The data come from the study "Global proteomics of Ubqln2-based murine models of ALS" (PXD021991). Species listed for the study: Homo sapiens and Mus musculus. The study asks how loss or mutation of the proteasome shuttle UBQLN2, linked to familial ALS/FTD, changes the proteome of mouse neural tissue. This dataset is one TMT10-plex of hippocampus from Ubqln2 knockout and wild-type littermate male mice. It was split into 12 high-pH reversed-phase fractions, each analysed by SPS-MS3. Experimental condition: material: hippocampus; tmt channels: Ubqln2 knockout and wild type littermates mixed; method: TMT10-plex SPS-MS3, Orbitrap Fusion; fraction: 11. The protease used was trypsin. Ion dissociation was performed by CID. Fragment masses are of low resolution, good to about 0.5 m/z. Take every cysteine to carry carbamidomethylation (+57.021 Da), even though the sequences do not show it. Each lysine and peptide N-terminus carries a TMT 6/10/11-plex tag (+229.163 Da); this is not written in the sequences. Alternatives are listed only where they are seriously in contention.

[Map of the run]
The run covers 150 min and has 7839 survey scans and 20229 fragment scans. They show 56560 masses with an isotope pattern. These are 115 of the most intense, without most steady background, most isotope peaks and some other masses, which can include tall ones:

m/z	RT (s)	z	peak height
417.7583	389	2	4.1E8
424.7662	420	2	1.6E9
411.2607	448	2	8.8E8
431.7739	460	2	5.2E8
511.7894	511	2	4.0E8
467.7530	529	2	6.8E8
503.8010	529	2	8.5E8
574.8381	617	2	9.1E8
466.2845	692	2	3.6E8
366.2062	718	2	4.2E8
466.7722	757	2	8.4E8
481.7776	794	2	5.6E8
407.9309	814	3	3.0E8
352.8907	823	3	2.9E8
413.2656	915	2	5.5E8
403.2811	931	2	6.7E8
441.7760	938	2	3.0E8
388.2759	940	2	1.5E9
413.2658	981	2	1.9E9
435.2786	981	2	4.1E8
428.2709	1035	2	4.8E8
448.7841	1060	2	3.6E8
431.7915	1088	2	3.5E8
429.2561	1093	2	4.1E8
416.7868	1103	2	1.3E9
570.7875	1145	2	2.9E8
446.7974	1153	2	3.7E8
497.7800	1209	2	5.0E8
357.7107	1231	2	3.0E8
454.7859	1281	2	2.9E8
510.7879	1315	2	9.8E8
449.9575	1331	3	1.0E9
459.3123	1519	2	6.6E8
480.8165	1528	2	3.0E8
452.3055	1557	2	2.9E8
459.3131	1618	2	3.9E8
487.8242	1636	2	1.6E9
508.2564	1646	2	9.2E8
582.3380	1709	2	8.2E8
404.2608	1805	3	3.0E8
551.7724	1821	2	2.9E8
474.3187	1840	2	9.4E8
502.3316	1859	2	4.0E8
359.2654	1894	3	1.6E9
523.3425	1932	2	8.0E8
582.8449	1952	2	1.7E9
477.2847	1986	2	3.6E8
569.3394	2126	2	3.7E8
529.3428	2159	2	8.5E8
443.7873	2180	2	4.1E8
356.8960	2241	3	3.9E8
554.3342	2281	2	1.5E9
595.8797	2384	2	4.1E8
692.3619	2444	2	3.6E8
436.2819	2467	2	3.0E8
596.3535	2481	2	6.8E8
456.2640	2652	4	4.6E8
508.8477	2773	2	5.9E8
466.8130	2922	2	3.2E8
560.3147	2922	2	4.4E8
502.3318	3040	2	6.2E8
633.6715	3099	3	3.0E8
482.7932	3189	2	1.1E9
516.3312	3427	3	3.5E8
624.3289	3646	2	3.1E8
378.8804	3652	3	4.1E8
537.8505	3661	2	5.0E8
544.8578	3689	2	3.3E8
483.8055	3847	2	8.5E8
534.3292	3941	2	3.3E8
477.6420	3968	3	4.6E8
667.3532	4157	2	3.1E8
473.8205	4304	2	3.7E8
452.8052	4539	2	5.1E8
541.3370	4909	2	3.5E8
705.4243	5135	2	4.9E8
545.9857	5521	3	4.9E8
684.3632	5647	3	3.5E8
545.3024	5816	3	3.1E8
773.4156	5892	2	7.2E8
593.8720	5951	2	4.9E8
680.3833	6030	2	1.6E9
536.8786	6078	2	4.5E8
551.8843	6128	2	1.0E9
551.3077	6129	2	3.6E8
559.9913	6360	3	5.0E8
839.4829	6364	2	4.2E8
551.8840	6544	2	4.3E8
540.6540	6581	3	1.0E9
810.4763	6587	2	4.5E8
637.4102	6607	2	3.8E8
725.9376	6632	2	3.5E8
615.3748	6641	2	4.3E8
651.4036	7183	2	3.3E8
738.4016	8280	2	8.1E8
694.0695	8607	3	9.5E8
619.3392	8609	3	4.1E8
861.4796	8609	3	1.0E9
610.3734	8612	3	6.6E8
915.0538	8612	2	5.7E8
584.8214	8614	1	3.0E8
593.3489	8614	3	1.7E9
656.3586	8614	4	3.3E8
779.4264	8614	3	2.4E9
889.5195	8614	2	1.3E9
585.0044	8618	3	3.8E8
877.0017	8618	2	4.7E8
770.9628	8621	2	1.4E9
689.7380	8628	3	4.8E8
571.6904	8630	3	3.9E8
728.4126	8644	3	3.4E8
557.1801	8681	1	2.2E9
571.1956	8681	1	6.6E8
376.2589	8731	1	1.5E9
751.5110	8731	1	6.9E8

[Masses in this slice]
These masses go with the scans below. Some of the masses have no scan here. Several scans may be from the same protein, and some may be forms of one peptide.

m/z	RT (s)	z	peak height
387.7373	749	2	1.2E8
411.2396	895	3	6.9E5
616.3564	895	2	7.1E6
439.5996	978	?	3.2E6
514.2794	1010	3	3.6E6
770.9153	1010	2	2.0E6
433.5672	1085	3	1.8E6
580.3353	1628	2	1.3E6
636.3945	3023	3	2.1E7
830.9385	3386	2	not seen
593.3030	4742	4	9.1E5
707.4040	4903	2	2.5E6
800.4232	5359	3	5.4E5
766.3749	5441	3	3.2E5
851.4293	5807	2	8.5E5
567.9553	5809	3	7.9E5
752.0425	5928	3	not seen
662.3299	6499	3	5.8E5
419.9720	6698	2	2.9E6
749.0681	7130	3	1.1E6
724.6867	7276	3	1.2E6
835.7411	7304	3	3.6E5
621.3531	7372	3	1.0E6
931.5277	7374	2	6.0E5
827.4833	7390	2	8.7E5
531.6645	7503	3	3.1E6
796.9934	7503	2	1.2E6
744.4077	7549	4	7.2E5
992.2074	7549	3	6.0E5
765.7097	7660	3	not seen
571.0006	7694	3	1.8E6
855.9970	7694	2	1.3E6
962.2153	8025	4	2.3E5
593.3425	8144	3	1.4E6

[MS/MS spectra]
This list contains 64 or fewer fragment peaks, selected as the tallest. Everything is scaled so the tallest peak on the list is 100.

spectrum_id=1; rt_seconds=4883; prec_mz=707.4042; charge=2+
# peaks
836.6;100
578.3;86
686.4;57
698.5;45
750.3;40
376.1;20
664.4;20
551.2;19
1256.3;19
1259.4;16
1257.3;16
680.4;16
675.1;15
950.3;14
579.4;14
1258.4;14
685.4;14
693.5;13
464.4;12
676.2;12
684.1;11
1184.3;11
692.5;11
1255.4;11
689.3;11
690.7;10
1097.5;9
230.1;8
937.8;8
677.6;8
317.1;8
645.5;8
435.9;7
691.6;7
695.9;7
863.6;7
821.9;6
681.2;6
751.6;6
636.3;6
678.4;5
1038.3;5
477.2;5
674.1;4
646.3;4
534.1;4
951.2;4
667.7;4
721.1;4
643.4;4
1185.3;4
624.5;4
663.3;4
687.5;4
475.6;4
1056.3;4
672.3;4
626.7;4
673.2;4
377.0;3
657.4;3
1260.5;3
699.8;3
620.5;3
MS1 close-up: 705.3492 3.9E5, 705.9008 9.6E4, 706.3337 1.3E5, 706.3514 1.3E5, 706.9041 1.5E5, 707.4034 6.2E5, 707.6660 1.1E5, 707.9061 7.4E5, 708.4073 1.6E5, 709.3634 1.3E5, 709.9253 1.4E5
Fragment annotation: b1 at 317.1 | y1 at 376.1 | y1 M+1 at 377.0 | b2 at 464.4 | y7^2 at 475.6 | y2 at 477.2 | b3 at 551.2 | y3 at 578.3 | y3 M+1 at 579.4 | a4 at 636.3 | b4 at 664.4 | y4 at 693.5 | parent-H2O^2 at 698.5 | y5 at 750.3 | b6 at 836.6 | y6 at 863.6 | y7 at 950.3 | y7 M+1 at 951.2 | b8 at 1038.3 | y8 at 1097.5
First choice: SFSIGDTTK
Conf.: very high, 99%
Protein: Ubiquitin-like modifier-activating enzyme 6 (Uba6, Q8C7R4)

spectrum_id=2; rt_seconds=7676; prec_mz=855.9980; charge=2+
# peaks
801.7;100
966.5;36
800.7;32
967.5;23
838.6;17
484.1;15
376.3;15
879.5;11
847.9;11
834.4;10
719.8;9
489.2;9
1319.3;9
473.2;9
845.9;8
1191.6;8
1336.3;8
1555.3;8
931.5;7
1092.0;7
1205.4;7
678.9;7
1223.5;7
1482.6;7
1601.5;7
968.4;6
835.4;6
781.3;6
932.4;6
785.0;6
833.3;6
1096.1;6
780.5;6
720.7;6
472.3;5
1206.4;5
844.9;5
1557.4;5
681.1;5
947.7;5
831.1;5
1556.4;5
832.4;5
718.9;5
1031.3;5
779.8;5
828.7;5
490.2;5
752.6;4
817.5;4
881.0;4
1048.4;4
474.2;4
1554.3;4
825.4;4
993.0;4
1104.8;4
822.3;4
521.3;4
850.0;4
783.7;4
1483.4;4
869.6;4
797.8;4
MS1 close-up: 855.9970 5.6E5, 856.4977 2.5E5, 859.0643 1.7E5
Fragment annotation: y1 at 376.3 | y2-NH3 at 472.3 | y2 at 489.2 | b2 at 521.3 | y4 at 719.8 | y4 M+1 at 720.7 | a4 at 752.6 | b4 at 780.5 | y5 at 832.4 | parent-NH3^2 at 847.9 | b5 at 879.5
First choice: YQCVVLTEIK
Conf.: high, 90%
Protein: Ubiquitin-like modifier-activating enzyme 6 (Uba6, Q8C7R4)

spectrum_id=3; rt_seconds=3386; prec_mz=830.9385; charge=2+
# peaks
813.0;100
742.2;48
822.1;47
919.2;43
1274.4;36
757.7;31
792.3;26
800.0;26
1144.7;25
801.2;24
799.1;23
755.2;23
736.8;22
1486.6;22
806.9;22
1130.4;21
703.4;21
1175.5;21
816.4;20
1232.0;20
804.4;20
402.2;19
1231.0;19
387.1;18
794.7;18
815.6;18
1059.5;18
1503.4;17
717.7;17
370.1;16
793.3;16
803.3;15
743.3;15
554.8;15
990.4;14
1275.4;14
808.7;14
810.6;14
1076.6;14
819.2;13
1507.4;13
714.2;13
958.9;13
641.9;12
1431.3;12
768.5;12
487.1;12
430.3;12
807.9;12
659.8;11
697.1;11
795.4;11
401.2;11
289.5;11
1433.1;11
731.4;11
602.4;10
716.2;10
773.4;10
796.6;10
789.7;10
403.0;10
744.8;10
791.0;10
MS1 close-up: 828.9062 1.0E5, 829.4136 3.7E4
Fragment annotation: y3-NH3 at 370.1 | y3 at 387.1 | a2 at 402.2 | b2 at 430.3 | b4 at 602.4 | b5 at 703.4 | y7 at 742.2 | y7 M+1 at 743.3 | parent-H2O^2 at 822.1 | b7 at 919.2 | b8 at 990.4 | y10 at 1059.5 | y11 at 1130.4 | b10 at 1175.5 | b11 at 1274.4 | b11 M+1 at 1275.4 | b13 at 1486.6
First choice: SLTATSEAANVPDR
Conf.: very high, 99%
Protein: Oxidation resistance protein 1 (Oxr1, Q4KMM3)

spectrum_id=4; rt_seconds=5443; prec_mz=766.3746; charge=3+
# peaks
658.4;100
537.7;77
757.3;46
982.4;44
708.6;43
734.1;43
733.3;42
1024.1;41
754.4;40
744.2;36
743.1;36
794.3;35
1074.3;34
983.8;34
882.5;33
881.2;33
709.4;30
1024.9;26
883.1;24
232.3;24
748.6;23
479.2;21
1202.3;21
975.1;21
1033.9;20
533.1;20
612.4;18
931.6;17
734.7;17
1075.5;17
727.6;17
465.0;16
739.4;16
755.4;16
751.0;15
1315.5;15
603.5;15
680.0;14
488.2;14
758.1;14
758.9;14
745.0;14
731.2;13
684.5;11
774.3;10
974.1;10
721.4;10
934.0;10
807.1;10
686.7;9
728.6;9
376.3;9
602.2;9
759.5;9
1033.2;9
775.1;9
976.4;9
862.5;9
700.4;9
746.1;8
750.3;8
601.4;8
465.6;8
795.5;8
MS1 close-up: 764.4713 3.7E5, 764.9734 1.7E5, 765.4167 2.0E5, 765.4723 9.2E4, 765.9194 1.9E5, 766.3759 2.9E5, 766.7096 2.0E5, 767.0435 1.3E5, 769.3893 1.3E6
Fragment annotation: y5 at 533.1 | b9^2 at 602.2 | y11^2 at 612.4 | b10^2 at 658.4 | y6 at 680.0 | b11^2 at 708.6 | b5-H2O or b12-H2O^2 at 743.1 | b5-NH3 at 744.2 | y7 at 794.3 | y8 at 881.2 | b14^2 at 883.1 | y9 at 982.4 | b16^2 at 983.8 | b17^2 at 1033.9 | b8 at 1074.3 | b8 M+1 at 1075.5 | b10 at 1315.5
First choice: ACNDATLVQITSNM[+15.9949]DSVGR
Conf.: very high, 99%
Protein: Guanine nucleotide-binding protein subunit beta-4 (GNB4, Q9HAV0, Homo sapiens)

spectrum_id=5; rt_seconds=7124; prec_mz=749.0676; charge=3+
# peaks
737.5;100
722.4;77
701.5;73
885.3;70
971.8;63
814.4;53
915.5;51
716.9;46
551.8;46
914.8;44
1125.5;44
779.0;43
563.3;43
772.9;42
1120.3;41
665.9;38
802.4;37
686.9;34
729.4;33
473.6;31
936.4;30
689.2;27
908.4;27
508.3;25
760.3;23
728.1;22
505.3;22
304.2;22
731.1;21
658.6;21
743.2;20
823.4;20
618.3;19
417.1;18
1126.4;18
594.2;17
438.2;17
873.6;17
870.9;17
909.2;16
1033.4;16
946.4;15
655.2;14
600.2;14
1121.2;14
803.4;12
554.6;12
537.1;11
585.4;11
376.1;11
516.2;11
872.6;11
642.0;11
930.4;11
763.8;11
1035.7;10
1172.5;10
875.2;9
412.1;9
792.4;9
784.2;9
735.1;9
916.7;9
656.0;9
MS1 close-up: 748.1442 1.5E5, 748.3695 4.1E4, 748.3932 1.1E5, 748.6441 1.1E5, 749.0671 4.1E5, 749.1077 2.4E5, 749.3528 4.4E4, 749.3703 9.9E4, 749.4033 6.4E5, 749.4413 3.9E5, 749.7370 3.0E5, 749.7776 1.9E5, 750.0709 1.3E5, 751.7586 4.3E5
Fragment annotation: y2 at 304.2 | y3 at 417.1 | y4 at 516.2 | b9-H2O^2 at 551.8 | y10^2 at 563.3 | b4-H2O or b10-H2O^2 at 600.2 | b4 at 618.3 | b11^2 at 665.9 | y6 at 701.5 | b12^2 at 722.4 | parent-H2O^3 at 743.2 | b13^2 at 772.9 | b14-H2O^2 at 792.4 | y7 at 802.4 | y7 M+1 at 803.4 | y15^2 at 814.4 | b6 at 875.2 | b16^2 at 914.8 | y8 at 915.5 | b7 at 946.4 | b17^2 at 971.8 | b8 at 1033.4 | b9 at 1120.3 | b9 M+1 at 1121.2 | y10 at 1125.5 | y10 M+1 at 1126.4
First choice: DVSSQEASSPLLTGQVLER
Conf.: very high, 99%
Protein: Conserved oligomeric Golgi complex subunit 2 (Cog2, Q921L5)

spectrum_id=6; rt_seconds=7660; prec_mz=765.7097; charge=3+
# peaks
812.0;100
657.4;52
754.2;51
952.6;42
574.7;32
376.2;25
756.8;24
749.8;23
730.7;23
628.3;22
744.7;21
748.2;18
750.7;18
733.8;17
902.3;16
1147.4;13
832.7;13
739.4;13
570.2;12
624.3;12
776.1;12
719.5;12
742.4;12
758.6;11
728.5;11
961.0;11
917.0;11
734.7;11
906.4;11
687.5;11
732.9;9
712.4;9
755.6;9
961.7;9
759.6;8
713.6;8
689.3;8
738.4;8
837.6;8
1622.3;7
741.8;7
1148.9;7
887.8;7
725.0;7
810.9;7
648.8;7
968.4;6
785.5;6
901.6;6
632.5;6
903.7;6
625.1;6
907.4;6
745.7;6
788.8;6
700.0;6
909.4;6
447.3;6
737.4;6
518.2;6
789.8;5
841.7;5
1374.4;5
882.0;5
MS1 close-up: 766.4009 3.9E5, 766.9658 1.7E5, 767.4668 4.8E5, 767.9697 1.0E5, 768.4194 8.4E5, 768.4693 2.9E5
Fragment annotation: none
First choice: none found

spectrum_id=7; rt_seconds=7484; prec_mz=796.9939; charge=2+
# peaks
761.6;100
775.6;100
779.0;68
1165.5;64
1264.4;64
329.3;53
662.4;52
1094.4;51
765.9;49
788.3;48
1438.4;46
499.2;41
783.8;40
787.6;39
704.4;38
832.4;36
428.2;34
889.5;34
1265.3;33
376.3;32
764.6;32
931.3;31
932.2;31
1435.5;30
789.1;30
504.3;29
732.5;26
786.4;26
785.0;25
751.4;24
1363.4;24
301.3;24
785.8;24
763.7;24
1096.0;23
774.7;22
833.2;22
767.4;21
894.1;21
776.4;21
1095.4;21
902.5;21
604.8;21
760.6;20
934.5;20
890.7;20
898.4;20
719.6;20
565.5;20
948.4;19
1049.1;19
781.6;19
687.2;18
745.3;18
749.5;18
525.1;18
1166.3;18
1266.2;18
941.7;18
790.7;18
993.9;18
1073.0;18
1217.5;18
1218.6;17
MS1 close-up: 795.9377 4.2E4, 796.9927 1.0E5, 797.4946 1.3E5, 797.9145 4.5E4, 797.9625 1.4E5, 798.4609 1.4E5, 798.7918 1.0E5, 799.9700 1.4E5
Fragment annotation: a1 at 301.3 | b1 at 329.3 | y1 at 376.3 | b2 at 428.2 | b3 at 499.2 | y2 at 504.3 | b4 at 662.4 | y4 at 704.4 | b5 at 761.6 | parent-H2O^2 at 788.3 | y5 at 832.4 | b6 at 889.5 | b6 M+1 at 890.7 | y6 at 931.3 | a7 at 948.4 | y7 at 1094.4 | y7 M+1 at 1095.4 | y8 at 1165.5 | y8 M+1 at 1166.3 | b9 at 1217.5 | y9 at 1264.4 | y9 M+1 at 1265.3
First choice: VVAYVQSLQK
Conf.: very high, 99%
Protein: Geranylgeranyl transferase type-2 subunit beta (Rabggtb, P53612)

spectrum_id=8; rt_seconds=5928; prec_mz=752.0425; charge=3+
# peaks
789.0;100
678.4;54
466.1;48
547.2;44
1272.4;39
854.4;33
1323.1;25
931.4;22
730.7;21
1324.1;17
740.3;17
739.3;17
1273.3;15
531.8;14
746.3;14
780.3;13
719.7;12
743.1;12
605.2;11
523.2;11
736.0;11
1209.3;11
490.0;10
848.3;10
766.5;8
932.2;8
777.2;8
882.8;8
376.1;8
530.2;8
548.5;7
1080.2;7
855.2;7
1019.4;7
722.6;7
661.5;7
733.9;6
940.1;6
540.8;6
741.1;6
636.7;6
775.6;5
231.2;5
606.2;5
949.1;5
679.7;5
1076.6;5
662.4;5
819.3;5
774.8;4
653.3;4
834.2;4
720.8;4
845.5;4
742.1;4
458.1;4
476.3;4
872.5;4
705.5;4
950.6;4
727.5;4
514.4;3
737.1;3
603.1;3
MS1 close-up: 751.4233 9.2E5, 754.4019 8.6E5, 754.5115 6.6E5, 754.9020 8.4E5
Fragment annotation: y1 at 376.1 | y7^2 at 466.1 | y2 at 490.0 | y8^2 at 523.2 | y3-NH3 at 530.2 | b8-H2O^2 at 531.8 | b8^2 at 540.8 | y3 at 547.2 | b9^2 at 605.2 | y4 at 678.4 | b12-H2O^2 or b12-NH3^2 at 730.7 | b12^2 at 739.3 | parent-H2O^3 at 746.3 | y5 at 777.2 | b13-H2O^2 or b13-NH3^2 at 780.3 | b13^2 at 789.0 | y6 at 834.2 | b14-H2O^2 at 845.5 | b6 at 848.3 | b14^2 at 854.4 | b15^2 at 882.8 | y7 at 931.4 | y7 M+1 at 932.2 | b16^2 at 940.1 | b8 at 1080.2 | b9 at 1209.3
First choice: SDSSLETMENPGVMGNK
Conf.: very high, 99%
Protein: Phosphatidylinositide phosphatase SAC2 (Inpp5f, Q8CDA1)

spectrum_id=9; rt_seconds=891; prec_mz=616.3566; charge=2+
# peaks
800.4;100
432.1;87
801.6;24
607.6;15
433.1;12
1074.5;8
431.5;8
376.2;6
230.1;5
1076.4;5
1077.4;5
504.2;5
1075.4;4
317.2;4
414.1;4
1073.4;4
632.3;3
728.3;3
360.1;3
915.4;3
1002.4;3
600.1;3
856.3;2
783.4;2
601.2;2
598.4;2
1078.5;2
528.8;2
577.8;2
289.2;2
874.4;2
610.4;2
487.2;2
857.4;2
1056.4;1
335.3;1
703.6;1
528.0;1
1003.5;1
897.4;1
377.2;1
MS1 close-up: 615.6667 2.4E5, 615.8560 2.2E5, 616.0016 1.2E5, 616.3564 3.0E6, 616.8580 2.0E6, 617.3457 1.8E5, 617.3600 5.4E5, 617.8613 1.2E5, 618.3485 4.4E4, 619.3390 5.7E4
Fragment annotation: b1 at 317.2 | y1 at 376.2 | y1 M+1 at 377.2 | b2-H2O at 414.1 | b2 at 432.1 | b2 M+1 at 433.1 | y2 at 504.2 | parent-H2O^2 at 607.6 | y3 at 632.3 | b5 at 728.3 | y5-NH3 at 783.4 | y5 at 800.4 | b6 at 856.3 | b6 M+1 at 857.4 | y6-H2O at 897.4 | y6 at 915.4
First choice: SDPAQQK
Conf.: very high, 99%
Protein: AN1-type zinc finger protein 2B (Zfand2b, Q91X58)

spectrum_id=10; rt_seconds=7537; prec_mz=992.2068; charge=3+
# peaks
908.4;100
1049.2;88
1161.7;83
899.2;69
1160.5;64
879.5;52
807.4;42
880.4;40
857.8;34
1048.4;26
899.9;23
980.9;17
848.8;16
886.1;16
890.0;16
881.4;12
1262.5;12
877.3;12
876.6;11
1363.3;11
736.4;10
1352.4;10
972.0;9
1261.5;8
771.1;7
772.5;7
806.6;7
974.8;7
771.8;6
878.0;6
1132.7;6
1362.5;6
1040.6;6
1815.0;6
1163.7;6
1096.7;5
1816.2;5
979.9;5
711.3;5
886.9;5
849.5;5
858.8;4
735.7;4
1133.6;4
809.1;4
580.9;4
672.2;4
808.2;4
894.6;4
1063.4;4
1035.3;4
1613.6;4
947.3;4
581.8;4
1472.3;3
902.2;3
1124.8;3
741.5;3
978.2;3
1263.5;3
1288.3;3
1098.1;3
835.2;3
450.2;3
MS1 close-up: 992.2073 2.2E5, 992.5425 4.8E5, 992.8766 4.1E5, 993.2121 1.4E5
Fragment annotation: y11^2 at 580.9 | y6 at 711.3 | b11^2 at 735.7 | b13^2 at 807.4 | b14-NH3^2 or b14-H2O^2 at 848.8 | b14^2 at 857.8 | y8 at 879.5 | b15-H2O^2 or b15-NH3^2 at 899.2 | b15^2 at 908.4 | b16-H2O^2 at 947.3 | b18^2 at 1048.4 | y10 at 1063.4 | b20^2 at 1132.7 | y11 at 1160.5 | y12 at 1261.5 | b23^2 at 1288.3 | b24^2 at 1352.4 | y13 at 1362.5
First choice: ERPPTELSTTEAATTPALPAPTLQPR
Conf.: high, 90%
Protein: Muscarinic acetylcholine receptor M4 (Chrm4, P32211)

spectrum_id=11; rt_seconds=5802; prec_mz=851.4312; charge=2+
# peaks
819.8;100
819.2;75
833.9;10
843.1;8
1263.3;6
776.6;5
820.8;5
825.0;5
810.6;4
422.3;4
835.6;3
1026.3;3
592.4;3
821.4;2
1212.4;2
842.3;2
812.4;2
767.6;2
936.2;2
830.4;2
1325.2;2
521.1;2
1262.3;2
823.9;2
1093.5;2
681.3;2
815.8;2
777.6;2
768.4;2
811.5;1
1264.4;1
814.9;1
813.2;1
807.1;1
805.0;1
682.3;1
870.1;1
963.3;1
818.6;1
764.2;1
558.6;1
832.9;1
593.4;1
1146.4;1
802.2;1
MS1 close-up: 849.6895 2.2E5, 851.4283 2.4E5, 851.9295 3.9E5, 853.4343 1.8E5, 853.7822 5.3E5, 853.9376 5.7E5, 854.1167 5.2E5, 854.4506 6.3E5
Fragment annotation: y7 at 825.0 | parent-H2O^2 at 842.3 | parent-NH3^2 at 843.1 | y9 at 1026.3 | y11 at 1212.4
First choice: M[+15.9949]IGENSGLVSYMR
Conf.: high, 90%
Protein: EPM2A-interacting protein 1 (Epm2aip1, Q8VEH5)

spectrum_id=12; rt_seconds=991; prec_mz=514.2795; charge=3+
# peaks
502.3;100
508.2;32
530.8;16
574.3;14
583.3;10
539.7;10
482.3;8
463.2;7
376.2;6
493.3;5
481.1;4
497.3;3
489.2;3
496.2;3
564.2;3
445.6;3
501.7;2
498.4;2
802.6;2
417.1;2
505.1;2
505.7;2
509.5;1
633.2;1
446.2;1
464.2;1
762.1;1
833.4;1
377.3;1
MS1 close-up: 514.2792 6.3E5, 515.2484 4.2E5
Fragment annotation: y1 at 376.2 | y1 M+1 at 377.3 | b8^2 at 445.6 | y2 at 463.2 | y2 M+1 at 464.2 | parent-H2O^3 at 508.2 | b10-H2O^2 at 530.8 | b10^2 at 539.7 | y3 at 564.2 | b11-H2O^2 at 574.3 | b11^2 at 583.3
First choice: STADSAAGSTSK
Conf.: very high, 99%
Protein: Girdin (Ccdc88a, Q5SNZ0)

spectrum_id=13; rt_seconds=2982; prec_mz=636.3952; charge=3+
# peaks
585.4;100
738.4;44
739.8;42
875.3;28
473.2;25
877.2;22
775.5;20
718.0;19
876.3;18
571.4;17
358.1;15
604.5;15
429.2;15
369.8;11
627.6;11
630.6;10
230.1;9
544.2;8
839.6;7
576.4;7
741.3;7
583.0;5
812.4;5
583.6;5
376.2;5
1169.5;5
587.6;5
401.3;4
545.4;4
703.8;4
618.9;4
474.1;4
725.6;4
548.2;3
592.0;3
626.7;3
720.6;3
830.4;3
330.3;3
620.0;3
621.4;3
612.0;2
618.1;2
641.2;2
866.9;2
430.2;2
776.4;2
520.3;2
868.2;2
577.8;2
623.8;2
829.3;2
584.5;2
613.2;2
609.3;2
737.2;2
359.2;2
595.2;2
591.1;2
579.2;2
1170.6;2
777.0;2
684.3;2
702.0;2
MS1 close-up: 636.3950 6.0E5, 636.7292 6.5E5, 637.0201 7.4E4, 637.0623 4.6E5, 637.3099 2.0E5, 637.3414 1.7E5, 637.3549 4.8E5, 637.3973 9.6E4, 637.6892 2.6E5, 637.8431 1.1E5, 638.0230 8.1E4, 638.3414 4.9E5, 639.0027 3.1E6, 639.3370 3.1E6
Fragment annotation: b1 at 358.1 | b1 M+1 at 359.2 | y5^2 at 369.8 | y1 at 376.2 | b2 at 429.2 | b2 M+1 at 430.2 | y2 at 473.2 | y2 M+1 at 474.1 | y3 at 544.2 | y6^2 at 548.2 | b7^2 at 585.4 | y8^2 at 627.6 | parent-H2O^3 at 630.6 | y4 at 641.2 | b10^2 at 718.0 | y5 at 738.4 | y10^2 at 739.8 | y11^2 at 775.5 | b6 at 812.4 | b7 at 1169.5 | b7 M+1 at 1170.6
First choice: QAPQASKPPAPK
Conf.: very high, 99%
Protein: Oxidation resistance protein 1 (Oxr1, Q4KMM3)

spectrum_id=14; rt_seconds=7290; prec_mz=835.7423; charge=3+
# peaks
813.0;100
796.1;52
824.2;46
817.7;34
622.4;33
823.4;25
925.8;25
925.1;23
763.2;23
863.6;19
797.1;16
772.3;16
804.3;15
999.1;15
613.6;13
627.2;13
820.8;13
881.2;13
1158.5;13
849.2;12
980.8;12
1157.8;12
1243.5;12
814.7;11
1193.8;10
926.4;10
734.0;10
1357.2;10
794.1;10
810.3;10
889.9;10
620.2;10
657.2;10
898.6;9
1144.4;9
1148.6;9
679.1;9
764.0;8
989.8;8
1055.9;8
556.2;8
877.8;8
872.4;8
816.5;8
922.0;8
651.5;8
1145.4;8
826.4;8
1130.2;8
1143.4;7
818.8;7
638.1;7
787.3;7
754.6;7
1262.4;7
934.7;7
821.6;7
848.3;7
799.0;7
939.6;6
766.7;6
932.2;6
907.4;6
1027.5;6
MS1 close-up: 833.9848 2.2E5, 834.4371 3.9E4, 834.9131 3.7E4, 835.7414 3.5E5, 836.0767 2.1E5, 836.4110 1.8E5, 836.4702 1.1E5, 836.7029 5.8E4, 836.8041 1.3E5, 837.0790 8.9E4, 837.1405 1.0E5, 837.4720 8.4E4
Fragment annotation: b3 at 556.2 | y6-H2O at 620.2 | b12^2 at 622.4 | b4 at 627.2 | y6 at 638.1 | b14^2 at 679.1 | b16^2 at 763.2 | y8 at 810.3 | b17^2 at 813.0 | b18^2 at 848.3 | y9 at 881.2 | b19-H2O^2 at 889.9 | b21^2 at 999.1 | b22^2 at 1027.5 | a11 at 1144.4 | y12 at 1148.6 | b24^2 at 1157.8 | b25^2 at 1193.8 | b12 at 1243.5 | y14 at 1262.4
First choice: LNVAGSGGDDGAGGPAVATAEGNFAT
Conf.: high, 90%
Protein: Zinc finger and BTB domain-containing protein 7A (Zbtb7a, O88939)

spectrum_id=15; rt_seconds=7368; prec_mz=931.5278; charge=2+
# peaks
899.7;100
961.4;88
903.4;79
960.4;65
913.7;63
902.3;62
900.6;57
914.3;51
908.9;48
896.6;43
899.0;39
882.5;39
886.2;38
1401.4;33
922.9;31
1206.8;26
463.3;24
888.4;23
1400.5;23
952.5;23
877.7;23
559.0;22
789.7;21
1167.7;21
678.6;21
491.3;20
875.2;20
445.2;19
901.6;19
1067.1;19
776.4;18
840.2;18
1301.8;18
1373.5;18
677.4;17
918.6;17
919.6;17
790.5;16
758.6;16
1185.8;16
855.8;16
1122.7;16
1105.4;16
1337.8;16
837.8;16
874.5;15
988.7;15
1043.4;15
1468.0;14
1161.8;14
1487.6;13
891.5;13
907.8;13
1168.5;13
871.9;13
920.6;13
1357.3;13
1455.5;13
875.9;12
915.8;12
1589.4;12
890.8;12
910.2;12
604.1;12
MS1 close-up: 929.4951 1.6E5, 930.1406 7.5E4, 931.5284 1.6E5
Fragment annotation: y2-H2O at 445.2 | y2 at 463.3 | b3 at 604.1 | y4 at 677.4 | y5 at 776.4 | b6 at 902.3 | parent-H2O^2 at 922.9 | y7 at 960.4 | b9-H2O at 1167.7
First choice: MENANIPSVTLSK
Conf.: very high, 98%
Protein: Type II inositol 1,4,5-trisphosphate 5-phosphatase (Inpp5b, Q8K337)

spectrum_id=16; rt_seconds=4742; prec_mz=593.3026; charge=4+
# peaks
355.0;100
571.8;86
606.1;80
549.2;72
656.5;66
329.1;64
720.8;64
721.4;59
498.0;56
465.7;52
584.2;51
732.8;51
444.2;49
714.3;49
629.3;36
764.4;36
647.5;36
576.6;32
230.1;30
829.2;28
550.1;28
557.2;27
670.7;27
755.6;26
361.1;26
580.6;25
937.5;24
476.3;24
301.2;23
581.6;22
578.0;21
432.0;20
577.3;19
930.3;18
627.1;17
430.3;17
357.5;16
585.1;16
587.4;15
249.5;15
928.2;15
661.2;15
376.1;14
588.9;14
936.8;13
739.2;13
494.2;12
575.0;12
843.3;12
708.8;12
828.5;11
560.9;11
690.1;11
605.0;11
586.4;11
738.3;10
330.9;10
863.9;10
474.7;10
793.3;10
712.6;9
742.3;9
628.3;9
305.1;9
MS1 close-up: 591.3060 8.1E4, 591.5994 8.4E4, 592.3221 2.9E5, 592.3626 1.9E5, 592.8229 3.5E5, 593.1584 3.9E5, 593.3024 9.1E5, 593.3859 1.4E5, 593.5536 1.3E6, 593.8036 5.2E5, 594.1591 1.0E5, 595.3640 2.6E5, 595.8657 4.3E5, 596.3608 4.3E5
Fragment annotation: y3 at 361.1 | b5^2 at 444.2 | y8^2 at 465.7 | y4 at 498.0 | b7^2 at 549.2 | y10^2 at 580.6 | a3 at 584.2 | parent-H2O^4 at 588.9 | b8^2 at 606.1 | y5 at 627.1 | y5 M+1 at 628.3 | b9^2 at 656.5 | y6 at 714.3 | b10^2 at 720.8 | b17^3 at 732.8 | y13^2 or b4-NH3 at 742.3 | b11^2 at 764.4 | b12^2 at 829.2 | y7 at 843.3 | y8 at 930.3
First choice: RPEFQPLLTESESEHGER
Conf.: very high, 99%
Protein: EPM2A-interacting protein 1 (Epm2aip1, Q8VEH5)

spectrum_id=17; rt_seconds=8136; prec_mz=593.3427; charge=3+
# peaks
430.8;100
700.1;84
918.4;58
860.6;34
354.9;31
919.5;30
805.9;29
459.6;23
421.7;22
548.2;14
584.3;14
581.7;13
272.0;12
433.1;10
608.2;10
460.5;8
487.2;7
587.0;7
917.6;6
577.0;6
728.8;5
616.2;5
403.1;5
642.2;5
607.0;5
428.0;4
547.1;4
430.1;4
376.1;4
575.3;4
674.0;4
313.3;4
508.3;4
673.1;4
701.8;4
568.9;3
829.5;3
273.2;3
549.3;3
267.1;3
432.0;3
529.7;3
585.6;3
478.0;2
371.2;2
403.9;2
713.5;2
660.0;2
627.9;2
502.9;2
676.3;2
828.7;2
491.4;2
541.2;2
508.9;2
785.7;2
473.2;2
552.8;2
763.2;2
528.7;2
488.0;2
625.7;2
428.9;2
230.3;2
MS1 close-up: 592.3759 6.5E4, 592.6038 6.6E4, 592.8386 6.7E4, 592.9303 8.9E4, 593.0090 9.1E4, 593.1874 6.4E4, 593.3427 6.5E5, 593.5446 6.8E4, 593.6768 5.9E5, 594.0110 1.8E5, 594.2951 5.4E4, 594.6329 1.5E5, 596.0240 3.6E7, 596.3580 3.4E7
Fragment annotation: y1 at 376.1 | y6-H2O^2 at 421.7 | y6^2 at 430.8 | y2 at 433.1 | b6^2 at 459.6 | y7^2 at 487.2 | y3 at 548.2 | y3 M+1 at 549.3 | y8^2 at 568.9 | b4 at 642.2 | y4 at 676.3 | y6 at 860.6 | b6 at 918.4 | b6 M+1 at 919.5
First choice: DLALYLPSQDGK
Conf.: very high, 99%
Protein: Sacsin (Sacs, Q9JLC8)

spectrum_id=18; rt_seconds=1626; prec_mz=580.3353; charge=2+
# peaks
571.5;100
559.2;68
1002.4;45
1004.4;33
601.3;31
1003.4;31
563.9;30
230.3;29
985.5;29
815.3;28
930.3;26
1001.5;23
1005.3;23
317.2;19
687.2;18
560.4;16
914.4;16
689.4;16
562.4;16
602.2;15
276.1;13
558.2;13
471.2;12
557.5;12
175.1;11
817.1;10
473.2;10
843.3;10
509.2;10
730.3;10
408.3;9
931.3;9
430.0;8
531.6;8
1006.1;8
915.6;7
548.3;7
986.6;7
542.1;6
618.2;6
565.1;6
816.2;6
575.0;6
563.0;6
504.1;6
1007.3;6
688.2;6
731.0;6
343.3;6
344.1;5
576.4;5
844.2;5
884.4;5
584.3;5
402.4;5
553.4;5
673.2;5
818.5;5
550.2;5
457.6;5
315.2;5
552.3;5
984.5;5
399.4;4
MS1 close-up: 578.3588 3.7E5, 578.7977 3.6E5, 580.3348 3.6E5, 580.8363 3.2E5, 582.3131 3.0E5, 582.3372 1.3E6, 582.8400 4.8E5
Fragment annotation: y1 at 175.1 | b1 at 317.2 | y4 at 473.2 | b3 at 559.2 | b3 M+1 at 560.4 | parent-H2O^2 at 571.5 | y5-NH3 at 584.3 | y5 at 601.3 | y5 M+1 at 602.2 | b4 at 687.2 | b4 M+1 at 688.2 | y6 at 730.3 | b5 at 815.3 | b5 M+1 at 816.2 | y7 at 843.3 | y7 M+1 at 844.2 | b6 at 914.4 | b6 M+1 at 915.6 | b7 at 985.5 | b7 M+1 at 986.6
First choice: SLEQQVAR
Conf.: very high, 99%
Protein: PAX-interacting protein 1 (Paxip1, Q6NZQ4)

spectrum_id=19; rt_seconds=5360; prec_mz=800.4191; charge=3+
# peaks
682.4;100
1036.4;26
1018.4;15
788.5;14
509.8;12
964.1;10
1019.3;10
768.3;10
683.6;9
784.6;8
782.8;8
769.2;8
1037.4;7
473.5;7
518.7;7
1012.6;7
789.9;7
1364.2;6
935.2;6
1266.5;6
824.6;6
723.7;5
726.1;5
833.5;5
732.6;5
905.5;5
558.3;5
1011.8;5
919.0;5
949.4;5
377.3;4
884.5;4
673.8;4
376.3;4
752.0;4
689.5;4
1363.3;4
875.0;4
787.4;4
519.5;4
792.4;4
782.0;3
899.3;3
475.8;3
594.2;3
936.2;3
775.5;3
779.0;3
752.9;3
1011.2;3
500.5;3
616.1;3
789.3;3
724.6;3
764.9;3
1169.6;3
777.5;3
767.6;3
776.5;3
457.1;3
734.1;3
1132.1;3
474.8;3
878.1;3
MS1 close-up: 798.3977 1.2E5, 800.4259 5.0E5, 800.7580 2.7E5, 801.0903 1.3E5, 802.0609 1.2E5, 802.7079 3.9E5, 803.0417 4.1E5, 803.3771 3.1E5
Fragment annotation: b2 at 457.1 | b8-H2O^2 at 509.8 | b3 at 594.2 | y11^2 at 682.4 | b14^2 at 789.9 | b15^2 at 833.5 | y7 at 935.2 | y7 M+1 at 936.2 | b7 at 949.4 | b17^2 at 964.1 | b8-H2O at 1018.4 | b8-H2O M+1 at 1019.3 | b8 at 1036.4 | b8 M+1 at 1037.4 | y10 at 1266.5
First choice: QVHAGNLSPPFSGGSTCPK
Conf.: high, 90%
Protein: OTU domain-containing protein 7B (Otud7b, B2RUR8)

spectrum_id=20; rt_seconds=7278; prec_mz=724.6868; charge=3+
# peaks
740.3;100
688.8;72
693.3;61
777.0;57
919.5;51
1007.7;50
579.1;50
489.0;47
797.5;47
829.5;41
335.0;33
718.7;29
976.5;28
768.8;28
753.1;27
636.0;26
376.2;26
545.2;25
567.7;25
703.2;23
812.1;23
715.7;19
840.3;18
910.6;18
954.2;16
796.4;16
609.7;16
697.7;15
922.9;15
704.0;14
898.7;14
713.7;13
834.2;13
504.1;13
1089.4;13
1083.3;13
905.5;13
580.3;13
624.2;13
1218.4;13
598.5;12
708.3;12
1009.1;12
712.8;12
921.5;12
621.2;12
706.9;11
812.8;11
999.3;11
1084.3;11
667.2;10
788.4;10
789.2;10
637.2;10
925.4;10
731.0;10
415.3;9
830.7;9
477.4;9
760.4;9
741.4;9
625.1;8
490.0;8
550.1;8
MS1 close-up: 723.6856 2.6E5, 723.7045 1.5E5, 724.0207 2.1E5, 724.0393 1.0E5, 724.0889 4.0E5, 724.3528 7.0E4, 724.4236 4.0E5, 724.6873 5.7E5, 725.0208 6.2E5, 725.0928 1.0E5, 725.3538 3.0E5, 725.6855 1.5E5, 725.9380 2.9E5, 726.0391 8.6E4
Fragment annotation: y2 at 335.0 | b3 or b8^2 at 489.0 | b9^2 at 545.2 | y4 at 579.1 | y4 M+1 at 580.3 | b10^2 at 609.7 | y6 at 693.3 | parent-H2O^3 at 718.7 | b12^2 at 740.3 | b13^2 at 768.8 | b14-H2O^2 at 788.4 | b14^2 at 797.5 | b7 at 829.5 | y7 at 840.3 | b16^2 at 919.5 | y17^2 at 921.5 | y8 at 954.2 | b8 at 976.5 | b17^2 at 999.3 | y9 at 1083.3 | y9 M+1 at 1084.3 | b9 at 1089.4 | b10 at 1218.4
First choice: TSAPSGVFLENM[+15.9949]GGPFCR
Conf.: very high, 99%
Protein: Contactin-associated protein 1 (Cntnap1, O54991)

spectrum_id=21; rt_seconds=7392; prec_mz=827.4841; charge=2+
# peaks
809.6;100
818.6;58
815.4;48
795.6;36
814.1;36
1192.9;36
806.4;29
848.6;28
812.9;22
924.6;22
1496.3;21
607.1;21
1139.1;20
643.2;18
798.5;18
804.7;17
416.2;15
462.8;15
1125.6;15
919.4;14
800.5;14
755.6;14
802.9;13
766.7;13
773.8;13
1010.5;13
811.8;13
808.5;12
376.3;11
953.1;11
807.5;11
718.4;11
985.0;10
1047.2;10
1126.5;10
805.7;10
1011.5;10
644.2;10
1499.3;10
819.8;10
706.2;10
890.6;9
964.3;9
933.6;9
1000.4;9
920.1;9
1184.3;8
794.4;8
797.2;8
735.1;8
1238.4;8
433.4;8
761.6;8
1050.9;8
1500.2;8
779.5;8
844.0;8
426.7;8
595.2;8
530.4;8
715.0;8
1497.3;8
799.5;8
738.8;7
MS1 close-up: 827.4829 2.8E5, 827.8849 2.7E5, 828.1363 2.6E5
Fragment annotation: y1 at 376.3 | b2 at 416.2 | y2 at 433.4 | y4 at 607.1 | b4 at 643.2 | b4 M+1 at 644.2 | y5 at 735.1 | b5 at 806.4 | b5 M+1 at 807.5 | parent-H2O^2 at 818.6 | y6 at 848.6 | b6 at 919.4 | y8 at 1125.6 | y8 M+1 at 1126.5 | y9 at 1238.4
First choice: SVLNYLQSSGK
Conf.: very high, 99%
Protein: Sacsin (Sacs, Q9JLC8)

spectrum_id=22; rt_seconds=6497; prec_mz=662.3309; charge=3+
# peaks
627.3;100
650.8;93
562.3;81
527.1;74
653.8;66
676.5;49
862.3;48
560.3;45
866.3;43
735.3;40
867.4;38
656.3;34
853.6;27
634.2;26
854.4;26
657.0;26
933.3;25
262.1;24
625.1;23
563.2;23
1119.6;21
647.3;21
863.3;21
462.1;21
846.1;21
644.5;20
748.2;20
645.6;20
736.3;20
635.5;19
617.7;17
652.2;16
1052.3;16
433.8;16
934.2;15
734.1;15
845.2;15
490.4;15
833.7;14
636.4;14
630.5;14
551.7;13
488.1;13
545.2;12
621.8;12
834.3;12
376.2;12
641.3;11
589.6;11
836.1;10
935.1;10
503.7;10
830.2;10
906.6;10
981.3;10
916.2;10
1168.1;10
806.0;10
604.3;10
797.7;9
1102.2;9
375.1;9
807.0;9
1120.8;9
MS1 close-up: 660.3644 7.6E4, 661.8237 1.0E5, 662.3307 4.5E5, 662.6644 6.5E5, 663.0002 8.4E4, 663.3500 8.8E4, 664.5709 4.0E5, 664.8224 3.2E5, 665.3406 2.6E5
Fragment annotation: y2 at 262.1 | y3 or y7^2 at 375.1 | y4 at 462.1 | y10^2 at 560.3 | b7^2 at 562.3 | y6 at 634.2 | parent-H2O^3 at 656.3 | b9^2 at 676.5 | b4 at 735.3 | b4 M+1 at 736.3 | y7 at 748.2 | b12^2 at 806.0 | y8 or b13^2 at 862.3 | b5 at 866.3 | y9 at 933.3 | y9 M+1 at 934.2
First choice: TYQIMWANNGDSISR
Conf.: very high, 99%
Protein: Phosphatidylinositide phosphatase SAC2 (Inpp5f, Q8CDA1)

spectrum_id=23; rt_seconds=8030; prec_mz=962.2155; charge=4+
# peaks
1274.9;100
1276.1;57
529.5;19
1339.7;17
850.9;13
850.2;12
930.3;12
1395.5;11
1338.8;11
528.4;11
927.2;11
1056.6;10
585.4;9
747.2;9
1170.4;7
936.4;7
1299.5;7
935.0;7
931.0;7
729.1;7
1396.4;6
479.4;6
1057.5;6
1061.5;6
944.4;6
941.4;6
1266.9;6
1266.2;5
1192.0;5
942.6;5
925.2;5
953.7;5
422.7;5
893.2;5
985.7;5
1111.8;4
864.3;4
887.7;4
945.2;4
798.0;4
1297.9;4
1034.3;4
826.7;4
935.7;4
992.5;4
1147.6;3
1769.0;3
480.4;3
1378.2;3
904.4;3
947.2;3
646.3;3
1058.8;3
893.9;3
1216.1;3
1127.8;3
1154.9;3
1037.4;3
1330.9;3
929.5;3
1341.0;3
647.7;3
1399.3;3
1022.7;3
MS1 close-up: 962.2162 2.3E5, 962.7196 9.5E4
Fragment annotation: b9^2 at 585.4 | b4 at 646.3 | b5 at 747.2 | y24^3 at 850.2 | y9 at 1037.4 | b8 at 1056.6 | b8 M+1 at 1057.5 | y24^2 at 1274.9 | y25^2 at 1338.8 | y26^2 at 1395.5
First choice: EATDTPIVIQPASATETTQLTADSHPSYHTDGFN isolated at M+1
Conf.: low, 45%
Lower-ranked matches: EATDTPIVIQPASATETTQLTADSHPSYHTDGFN[+0.9840], very low, 10%; something else, low, 45%
Protein: DnaJ homolog subfamily C member 5 (Dnajc5, P60904), if the peptide is right

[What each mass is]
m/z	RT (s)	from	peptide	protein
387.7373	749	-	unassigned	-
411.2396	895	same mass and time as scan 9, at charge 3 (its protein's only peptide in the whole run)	SDPAQQK	Zfand2b (rests on one peptide)
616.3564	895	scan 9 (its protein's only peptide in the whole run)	SDPAQQK	Zfand2b (rests on one peptide)
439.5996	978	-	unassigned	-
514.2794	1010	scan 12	STADSAAGSTSK	Ccdc88a
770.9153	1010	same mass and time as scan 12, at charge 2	STADSAAGSTSK	Ccdc88a
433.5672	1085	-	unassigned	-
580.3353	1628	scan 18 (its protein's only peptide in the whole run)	SLEQQVAR	Paxip1 (rests on one peptide)
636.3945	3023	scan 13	QAPQASKPPAPK	Oxr1
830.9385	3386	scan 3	SLTATSEAANVPDR	Oxr1
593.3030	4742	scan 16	RPEFQPLLTESESEHGER	Epm2aip1
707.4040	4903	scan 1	SFSIGDTTK	Uba6
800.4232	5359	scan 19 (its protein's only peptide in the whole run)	QVHAGNLSPPFSGGSTCPK	Otud7b (rests on one peptide)
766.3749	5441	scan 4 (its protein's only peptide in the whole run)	ACNDATLVQITSNM[+15.9949]DSVGR	GNB4 (rests on one peptide)
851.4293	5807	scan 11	M[+15.9949]IGENSGLVSYMR	Epm2aip1
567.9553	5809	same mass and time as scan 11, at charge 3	M[+15.9949]IGENSGLVSYMR	Epm2aip1
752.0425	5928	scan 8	SDSSLETMENPGVMGNK	Inpp5f
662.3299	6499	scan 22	TYQIMWANNGDSISR	Inpp5f
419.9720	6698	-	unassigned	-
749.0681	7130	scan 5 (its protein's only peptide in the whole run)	DVSSQEASSPLLTGQVLER	Cog2 (rests on one peptide)
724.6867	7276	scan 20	TSAPSGVFLENM[+15.9949]GGPFCR	Cntnap1
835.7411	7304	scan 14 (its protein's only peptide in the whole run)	LNVAGSGGDDGAGGPAVATAEGNFAT	Zbtb7a (rests on one peptide)
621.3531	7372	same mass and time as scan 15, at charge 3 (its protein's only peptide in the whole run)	MENANIPSVTLSK	Inpp5b (rests on one peptide)
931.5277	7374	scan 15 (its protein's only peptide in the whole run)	MENANIPSVTLSK	Inpp5b (rests on one peptide)
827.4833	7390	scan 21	SVLNYLQSSGK	Sacs
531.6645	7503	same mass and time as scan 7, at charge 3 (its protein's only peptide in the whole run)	VVAYVQSLQK	Rabggtb (rests on one peptide)
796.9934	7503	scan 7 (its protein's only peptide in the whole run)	VVAYVQSLQK	Rabggtb (rests on one peptide)
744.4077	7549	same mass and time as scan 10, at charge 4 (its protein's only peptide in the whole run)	ERPPTELSTTEAATTPALPAPTLQPR	Chrm4 (rests on one peptide)
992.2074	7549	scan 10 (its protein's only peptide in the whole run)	ERPPTELSTTEAATTPALPAPTLQPR	Chrm4 (rests on one peptide)
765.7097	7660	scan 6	unassigned	-
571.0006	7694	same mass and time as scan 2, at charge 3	YQCVVLTEIK	Uba6
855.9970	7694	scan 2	YQCVVLTEIK	Uba6
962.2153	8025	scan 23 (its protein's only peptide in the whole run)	EATDTPIVIQPASATETTQLTADSHPSYHTDGFN isolated at M+1 (only a guess)	Dnajc5, if the peptide is right (rests on one peptide)
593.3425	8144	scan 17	DLALYLPSQDGK	Sacs

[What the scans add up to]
- Scans 1 and 2: 2 peptides of Ubiquitin-like modifier-activating enzyme 6 (Uba6, Q8C7R4). These scans cover residues 154-163 and 270-278 of its 1053 residues.
- Scans 3 and 13: 2 peptides of Oxidation resistance protein 1 (Oxr1, Q4KMM3). These scans cover residues 32-43 and 380-393 of its 866 residues.
- Scans 8 and 22: 2 peptides of Phosphatidylinositide phosphatase SAC2 (Inpp5f, Q8CDA1). These scans cover residues 500-514 and 827-843 of its 1132 residues.
- Scans 11 and 16: 2 peptides of EPM2A-interacting protein 1 (Epm2aip1, Q8VEH5). These scans cover residues 253-265 and 316-333 of its 606 residues.
- Scans 17 and 21: 2 peptides of Sacsin (Sacs, Q9JLC8). These scans cover residues 588-598 and 3906-3917 of its 4582 residues.